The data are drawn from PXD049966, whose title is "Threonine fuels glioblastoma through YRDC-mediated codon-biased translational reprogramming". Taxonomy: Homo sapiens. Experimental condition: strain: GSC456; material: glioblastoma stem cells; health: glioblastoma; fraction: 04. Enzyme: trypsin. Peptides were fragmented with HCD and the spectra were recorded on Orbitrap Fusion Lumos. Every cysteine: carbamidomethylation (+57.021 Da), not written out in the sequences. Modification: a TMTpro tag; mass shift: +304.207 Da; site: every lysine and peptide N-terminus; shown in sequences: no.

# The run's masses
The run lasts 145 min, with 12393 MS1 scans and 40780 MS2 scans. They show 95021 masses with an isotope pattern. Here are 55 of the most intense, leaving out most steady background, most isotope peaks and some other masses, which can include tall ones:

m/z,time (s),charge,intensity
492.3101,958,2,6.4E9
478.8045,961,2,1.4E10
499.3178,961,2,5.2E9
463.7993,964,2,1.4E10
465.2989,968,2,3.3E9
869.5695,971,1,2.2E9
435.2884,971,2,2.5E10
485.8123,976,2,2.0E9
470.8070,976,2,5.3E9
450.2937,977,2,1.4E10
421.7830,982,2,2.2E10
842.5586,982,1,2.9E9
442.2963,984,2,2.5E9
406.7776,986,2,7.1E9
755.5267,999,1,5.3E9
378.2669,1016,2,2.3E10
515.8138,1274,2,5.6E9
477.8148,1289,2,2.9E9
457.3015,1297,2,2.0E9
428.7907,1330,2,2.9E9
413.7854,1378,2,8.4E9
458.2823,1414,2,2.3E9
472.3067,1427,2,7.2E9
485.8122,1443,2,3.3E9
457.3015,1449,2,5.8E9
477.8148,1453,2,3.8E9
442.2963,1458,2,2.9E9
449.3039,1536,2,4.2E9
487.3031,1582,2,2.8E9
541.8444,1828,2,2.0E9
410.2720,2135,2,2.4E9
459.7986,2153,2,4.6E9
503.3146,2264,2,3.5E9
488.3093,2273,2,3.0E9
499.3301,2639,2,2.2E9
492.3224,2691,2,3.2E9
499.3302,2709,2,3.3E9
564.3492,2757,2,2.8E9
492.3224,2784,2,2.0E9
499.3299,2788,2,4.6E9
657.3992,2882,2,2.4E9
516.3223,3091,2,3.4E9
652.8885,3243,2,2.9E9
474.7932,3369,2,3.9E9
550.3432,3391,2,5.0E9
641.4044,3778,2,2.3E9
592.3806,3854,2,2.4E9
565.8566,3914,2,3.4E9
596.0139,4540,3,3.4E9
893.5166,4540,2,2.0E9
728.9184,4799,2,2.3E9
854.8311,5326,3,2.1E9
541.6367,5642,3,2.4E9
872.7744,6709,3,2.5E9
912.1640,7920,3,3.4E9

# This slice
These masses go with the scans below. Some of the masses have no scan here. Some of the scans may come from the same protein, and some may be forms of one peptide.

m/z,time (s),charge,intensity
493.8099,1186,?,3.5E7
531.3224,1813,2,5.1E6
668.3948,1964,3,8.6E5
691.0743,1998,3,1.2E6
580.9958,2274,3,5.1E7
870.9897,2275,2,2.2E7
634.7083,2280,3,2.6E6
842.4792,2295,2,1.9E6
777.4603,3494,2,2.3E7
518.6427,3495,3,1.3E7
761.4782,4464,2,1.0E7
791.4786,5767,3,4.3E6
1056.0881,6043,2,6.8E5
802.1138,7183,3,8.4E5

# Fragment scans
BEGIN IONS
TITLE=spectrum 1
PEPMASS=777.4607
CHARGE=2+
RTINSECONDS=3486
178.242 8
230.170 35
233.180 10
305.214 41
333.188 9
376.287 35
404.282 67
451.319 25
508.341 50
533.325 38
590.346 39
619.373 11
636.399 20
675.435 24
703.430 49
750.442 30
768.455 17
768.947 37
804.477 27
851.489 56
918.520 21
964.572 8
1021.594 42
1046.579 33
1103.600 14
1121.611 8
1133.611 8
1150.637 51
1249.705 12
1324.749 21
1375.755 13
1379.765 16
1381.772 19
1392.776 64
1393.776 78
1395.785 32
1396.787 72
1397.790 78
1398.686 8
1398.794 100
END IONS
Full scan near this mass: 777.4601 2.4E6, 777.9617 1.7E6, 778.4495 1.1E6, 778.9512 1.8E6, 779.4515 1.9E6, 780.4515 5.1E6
Peak assignments:
305.21 → cleaved tag
376.29 → a1+
404.28 → b1+
451.32 → y1+
508.34 → y2+
533.33 → b2+
590.35 → b3+
619.37 → y3-NH3+
636.40 → y3+
675.44 → a4+
703.43 → b4+
750.44 → y4+
768.46 → prec-H2O++
768.95 → prec-NH3++
804.48 → b5+
851.49 → y5+
918.52 → b6+
964.57 → y6+
1021.59 → y7+
1046.58 → b7+
1103.60 → b8+
1133.61 → y8-NH3+
1150.64 → y8+
Peptide: VEGITNQGK (confident, 99%)

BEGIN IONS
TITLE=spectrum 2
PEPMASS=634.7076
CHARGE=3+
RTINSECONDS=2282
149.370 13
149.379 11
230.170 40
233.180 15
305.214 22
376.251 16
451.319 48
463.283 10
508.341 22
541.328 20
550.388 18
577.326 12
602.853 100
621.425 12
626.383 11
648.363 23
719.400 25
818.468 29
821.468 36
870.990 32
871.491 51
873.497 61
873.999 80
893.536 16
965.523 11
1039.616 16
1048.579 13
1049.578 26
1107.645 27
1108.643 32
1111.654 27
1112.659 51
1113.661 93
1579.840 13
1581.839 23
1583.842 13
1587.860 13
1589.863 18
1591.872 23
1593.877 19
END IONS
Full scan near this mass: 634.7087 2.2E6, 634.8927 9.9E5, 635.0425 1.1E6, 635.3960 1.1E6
Peak assignments:
305.21 → cleaved tag
451.32 → y1+
508.34 → y2+
541.33 → b5++
821.47 → y5+
965.52 → y7+
Peptide: KAEGSPSEGK (fairly confident, 90%)

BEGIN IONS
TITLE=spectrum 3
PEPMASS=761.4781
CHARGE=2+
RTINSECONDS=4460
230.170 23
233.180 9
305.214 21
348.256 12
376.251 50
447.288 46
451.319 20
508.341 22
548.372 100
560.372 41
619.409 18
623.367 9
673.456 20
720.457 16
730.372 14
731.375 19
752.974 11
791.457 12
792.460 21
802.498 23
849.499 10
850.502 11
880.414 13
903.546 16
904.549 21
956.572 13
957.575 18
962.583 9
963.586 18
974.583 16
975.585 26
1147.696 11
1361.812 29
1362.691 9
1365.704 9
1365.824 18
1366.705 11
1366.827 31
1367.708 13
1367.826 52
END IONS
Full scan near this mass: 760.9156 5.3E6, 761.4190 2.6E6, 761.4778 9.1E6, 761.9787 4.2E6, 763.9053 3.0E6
Peak assignments:
305.21 → cleaved tag
348.26 → a1+
376.25 → b1+
447.29 → b2+
451.32 → y1+
548.37 → y2+
560.37 → b3+
619.41 → y3+
673.46 → b4+
720.46 → y4+
802.50 → b5+
849.50 → y5+
850.50 → y5+ 13C
903.55 → b6+
956.57 → b7-H2O+
962.58 → y6+
974.58 → b7+
Peptide: AAILETAPK (confident, 99%)

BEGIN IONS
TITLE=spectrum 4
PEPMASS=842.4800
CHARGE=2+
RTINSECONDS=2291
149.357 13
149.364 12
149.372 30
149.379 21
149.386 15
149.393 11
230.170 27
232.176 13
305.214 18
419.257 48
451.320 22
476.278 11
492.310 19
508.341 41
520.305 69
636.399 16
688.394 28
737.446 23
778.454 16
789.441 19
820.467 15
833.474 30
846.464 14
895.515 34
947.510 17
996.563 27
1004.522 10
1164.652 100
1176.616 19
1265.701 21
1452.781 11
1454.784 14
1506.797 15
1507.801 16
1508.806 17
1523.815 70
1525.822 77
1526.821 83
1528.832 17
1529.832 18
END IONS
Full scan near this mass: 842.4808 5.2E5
Peak assignments:
305.21 → cleaved tag
419.26 → b1+
451.32 → y1+
492.31 → a2+
508.34 → y2+
520.31 → b2+
636.40 → y3+
688.39 → b4+
737.45 → y4+
789.44 → b5+
833.47 → prec-H2O++
846.46 → b6+
895.52 → y6+
947.51 → b7+
996.56 → y7+
1164.65 → y9+
1176.62 → b9+
1265.70 → y10+
Peptide: NTPATGTTQGK (confident, 99%)

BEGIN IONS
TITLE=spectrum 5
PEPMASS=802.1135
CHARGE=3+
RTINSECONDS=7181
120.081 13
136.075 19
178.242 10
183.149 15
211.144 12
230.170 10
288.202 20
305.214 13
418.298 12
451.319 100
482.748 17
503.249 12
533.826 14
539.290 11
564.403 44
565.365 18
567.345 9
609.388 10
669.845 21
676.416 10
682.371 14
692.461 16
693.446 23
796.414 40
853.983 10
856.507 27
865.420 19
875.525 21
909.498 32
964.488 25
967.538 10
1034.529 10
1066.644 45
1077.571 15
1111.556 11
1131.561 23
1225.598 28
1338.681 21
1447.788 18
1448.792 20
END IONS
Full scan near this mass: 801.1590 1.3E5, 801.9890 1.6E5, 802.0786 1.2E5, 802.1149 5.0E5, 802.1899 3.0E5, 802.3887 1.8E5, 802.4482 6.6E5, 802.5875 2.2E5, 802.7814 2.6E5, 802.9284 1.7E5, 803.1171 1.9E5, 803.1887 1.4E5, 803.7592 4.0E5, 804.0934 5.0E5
Peak assignments:
136.08 → Imm-Y
183.15 → int(LP-CO)
211.14 → int(LP)
305.21 → cleaved tag
451.32 → y1+
503.25 → int(PLYE)
533.83 → y6++
564.40 → y2+
567.35 → b2+
676.42 → y3-NH3+
682.37 → b3+
693.45 → y3+
796.41 → b5+
856.51 → y4+
909.50 → b6+
1066.64 → y6+
1111.56 → b8+
1225.60 → b9+
1338.68 → b10+
Peptide: YVDGGISDNLPLYELK (confident, 99%)

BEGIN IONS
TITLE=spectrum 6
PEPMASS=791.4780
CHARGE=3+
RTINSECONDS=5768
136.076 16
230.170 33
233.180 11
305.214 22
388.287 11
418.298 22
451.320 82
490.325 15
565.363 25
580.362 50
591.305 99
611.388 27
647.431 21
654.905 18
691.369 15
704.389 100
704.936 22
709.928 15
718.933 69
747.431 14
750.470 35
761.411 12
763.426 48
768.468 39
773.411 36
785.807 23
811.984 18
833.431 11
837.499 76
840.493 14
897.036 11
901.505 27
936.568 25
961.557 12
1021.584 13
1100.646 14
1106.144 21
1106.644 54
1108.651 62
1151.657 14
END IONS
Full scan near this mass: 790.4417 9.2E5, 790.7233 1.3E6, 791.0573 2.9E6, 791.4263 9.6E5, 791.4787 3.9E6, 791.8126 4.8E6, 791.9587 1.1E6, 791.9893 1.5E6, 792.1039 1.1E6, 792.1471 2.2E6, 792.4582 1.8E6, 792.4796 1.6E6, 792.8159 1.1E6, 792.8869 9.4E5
Peak assignments:
305.21 → cleaved tag
418.30 → b1+
451.32 → y1+
490.33 → b3++
580.36 → y2+
611.39 → b5++
654.91 → b6++
709.93 → b7-H2O++
718.93 → b7++
750.47 → y4+
768.47 → b8++
785.81 → prec-NH3+++
811.98 → b9++
837.50 → y5+
840.49 → b10++
897.04 → b11++
936.57 → y6+
961.56 → b12++
1151.66 → y8+
Peptide: LKELESQVSGLEK (confident, 99%)

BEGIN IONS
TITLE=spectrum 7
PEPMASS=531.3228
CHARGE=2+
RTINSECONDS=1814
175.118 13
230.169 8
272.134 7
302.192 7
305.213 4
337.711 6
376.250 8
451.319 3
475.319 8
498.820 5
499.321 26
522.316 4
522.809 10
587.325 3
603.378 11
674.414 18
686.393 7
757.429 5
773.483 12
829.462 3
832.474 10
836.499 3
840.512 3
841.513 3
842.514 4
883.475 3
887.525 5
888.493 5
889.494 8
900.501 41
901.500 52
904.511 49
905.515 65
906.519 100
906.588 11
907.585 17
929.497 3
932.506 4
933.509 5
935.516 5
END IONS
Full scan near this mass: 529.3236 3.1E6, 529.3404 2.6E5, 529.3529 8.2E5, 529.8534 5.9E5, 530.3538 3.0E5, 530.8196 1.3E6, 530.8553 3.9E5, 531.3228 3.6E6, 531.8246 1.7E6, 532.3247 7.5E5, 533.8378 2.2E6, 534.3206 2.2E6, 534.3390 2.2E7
Peak assignments:
175.12 → y1+
272.13 → y2-NH3+
305.21 → cleaved tag
376.25 → b1+
475.32 → b2+
522.32 → prec-H2O++
522.81 → prec-NH3++
587.33 → y5+
603.38 → b3+
674.41 → b4+
686.39 → y6+
773.48 → b5+
887.53 → b6+
Peptide: AVQAVNR (confident, 99%)

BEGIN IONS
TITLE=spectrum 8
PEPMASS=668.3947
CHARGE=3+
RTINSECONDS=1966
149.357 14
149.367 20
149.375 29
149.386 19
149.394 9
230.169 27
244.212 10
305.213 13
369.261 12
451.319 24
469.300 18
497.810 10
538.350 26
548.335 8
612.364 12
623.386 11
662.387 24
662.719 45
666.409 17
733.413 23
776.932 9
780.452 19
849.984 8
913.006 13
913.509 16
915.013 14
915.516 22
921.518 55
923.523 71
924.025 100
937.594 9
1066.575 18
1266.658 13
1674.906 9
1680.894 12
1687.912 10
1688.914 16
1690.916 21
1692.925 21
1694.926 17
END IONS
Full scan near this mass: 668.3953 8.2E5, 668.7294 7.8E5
Peak assignments:
305.21 → cleaved tag
369.26 → b1++
451.32 → y1+
469.30 → b3++
497.81 → b4++
538.35 → y2+
548.34 → b5++
612.36 → b6++
662.39 → prec-H2O+++
662.72 → prec-NH3+++
666.41 → y3+
733.41 → b8++
776.93 → b9++
780.45 → y4+
937.59 → b3+
1066.58 → y7+
1266.66 → y9+
Peptide: KAEGTQNQSK (confident, 99%)

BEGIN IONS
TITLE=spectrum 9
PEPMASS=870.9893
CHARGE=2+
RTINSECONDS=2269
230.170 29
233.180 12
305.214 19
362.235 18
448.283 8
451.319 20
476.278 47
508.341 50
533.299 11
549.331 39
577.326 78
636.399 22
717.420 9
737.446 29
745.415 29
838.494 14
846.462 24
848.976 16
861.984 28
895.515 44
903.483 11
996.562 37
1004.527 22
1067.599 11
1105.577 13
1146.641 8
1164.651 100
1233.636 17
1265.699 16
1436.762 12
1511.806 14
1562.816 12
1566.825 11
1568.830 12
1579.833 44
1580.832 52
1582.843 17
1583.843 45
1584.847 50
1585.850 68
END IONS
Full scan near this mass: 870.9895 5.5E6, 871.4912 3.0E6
Against scan 4, the neutral mass is about 57.02 Da heavier. Recurring here: scan 4's y1+, y2+, y3+, y4+, y6+, y7+, y9+ and y10+. Shifted by that mass: that scan's b1+ to 476.28 (b2+ here), b2+ to 577.33 (b3+ here), b4+ to 745.42 (b5+ here), b5+ to 846.46 (b6+ here), b6+ to 903.48 (b7+ here).
Peak assignments:
305.21 → cleaved tag
362.24 → b1+
448.28 → a2+
451.32 → y1+
476.28 → b2+
508.34 → y2+
549.33 → a3+
577.33 → b3+
636.40 → y3+
717.42 → a5+
737.45 → y4+
745.42 → b5+
838.49 → y5+
846.46 → b6+
861.98 → prec-H2O++
895.52 → y6+
903.48 → b7+
996.56 → y7+
1004.53 → b8+
1067.60 → y8+
1105.58 → b9+
1146.64 → y9-H2O+
1164.65 → y9+
1233.64 → b10+
1265.70 → y10+
Peptide: GNTPATGTTQGK (confident, 99%)

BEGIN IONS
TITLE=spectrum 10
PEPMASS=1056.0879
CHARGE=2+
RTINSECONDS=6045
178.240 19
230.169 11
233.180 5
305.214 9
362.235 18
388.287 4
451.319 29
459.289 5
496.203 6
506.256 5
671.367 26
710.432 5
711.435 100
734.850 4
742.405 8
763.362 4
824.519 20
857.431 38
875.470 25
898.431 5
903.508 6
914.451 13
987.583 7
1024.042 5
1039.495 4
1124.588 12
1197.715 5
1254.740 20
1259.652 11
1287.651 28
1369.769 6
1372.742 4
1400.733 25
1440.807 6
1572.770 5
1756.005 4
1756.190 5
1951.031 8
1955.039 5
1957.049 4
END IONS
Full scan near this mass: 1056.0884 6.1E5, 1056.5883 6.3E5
Peak assignments:
305.21 → cleaved tag
362.24 → b1+
451.32 → y1+
459.29 → b2+
496.20 → int(PPDAD)
671.37 → b4+
711.44 → y3+
742.41 → b5+
824.52 → y4+
857.43 → b6+
875.47 → y13++
914.45 → b7+
987.58 → y5+
1124.59 → b9+
1197.72 → y7+
1254.74 → y8+
1259.65 → a10+
1287.65 → b10+
1369.77 → y9+
1372.74 → a11+
1400.73 → b11+
1440.81 → y10+
Peptide: GPPDADGPLYLPYK (confident, 99%)

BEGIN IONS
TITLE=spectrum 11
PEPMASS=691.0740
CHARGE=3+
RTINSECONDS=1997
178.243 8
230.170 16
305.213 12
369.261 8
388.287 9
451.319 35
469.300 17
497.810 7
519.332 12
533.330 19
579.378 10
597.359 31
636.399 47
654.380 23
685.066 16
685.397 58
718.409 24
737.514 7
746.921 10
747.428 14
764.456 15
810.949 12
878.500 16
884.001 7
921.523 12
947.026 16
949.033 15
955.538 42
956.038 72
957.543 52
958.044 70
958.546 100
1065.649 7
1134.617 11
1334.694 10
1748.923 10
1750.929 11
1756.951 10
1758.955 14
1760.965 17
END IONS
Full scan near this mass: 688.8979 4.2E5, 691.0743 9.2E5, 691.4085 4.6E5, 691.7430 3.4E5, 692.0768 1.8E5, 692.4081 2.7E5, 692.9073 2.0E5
Peak assignments:
305.21 → cleaved tag
369.26 → b1++
451.32 → y1+
469.30 → b3++
497.81 → b4++
533.33 → b5++
579.38 → y2+
597.36 → b6++
636.40 → y3+
654.38 → b7++
685.07 → prec-H2O+++
685.40 → prec-NH3+++
718.41 → b8++
737.51 → b1+
746.92 → b9++
747.43 → y4-NH3+
764.46 → y4+
810.95 → b10++
878.50 → y5+
1065.65 → b5+
1134.62 → y8+
1334.69 → y10+
Peptide: KAEGAQNQGQK (confident, 99%)

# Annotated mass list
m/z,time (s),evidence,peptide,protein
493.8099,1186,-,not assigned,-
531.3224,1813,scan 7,AVQAVNR,ZNF622
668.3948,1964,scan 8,KAEGTQNQSK,RRBP1
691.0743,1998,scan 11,KAEGAQNQGQK,RRBP1
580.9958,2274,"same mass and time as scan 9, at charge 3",GNTPATGTTQGK,RRBP1
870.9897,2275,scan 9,GNTPATGTTQGK,RRBP1
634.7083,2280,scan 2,KAEGSPSEGK,RRBP1
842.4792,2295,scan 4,NTPATGTTQGK,RRBP1
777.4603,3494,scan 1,VEGITNQGK,RRBP1
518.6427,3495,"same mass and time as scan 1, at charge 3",VEGITNQGK,RRBP1
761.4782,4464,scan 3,AAILETAPK,RRBP1
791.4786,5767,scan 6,LKELESQVSGLEK,RRBP1
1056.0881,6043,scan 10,GPPDADGPLYLPYK,RRBP1
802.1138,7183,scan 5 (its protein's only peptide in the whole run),YVDGGISDNLPLYELK,PNPLA2 (rests on one peptide)

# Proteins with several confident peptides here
- Scans 1, 2, 3, 4, 6, 8, 9, 10 and 11: 9 peptides of Ribosome-binding protein 1 (RRBP1, Q9P2E9). These scans cover residues 167-175, 189-210, 501-511, 560-578, 638-651 and 989-1001 of its 1410 residues.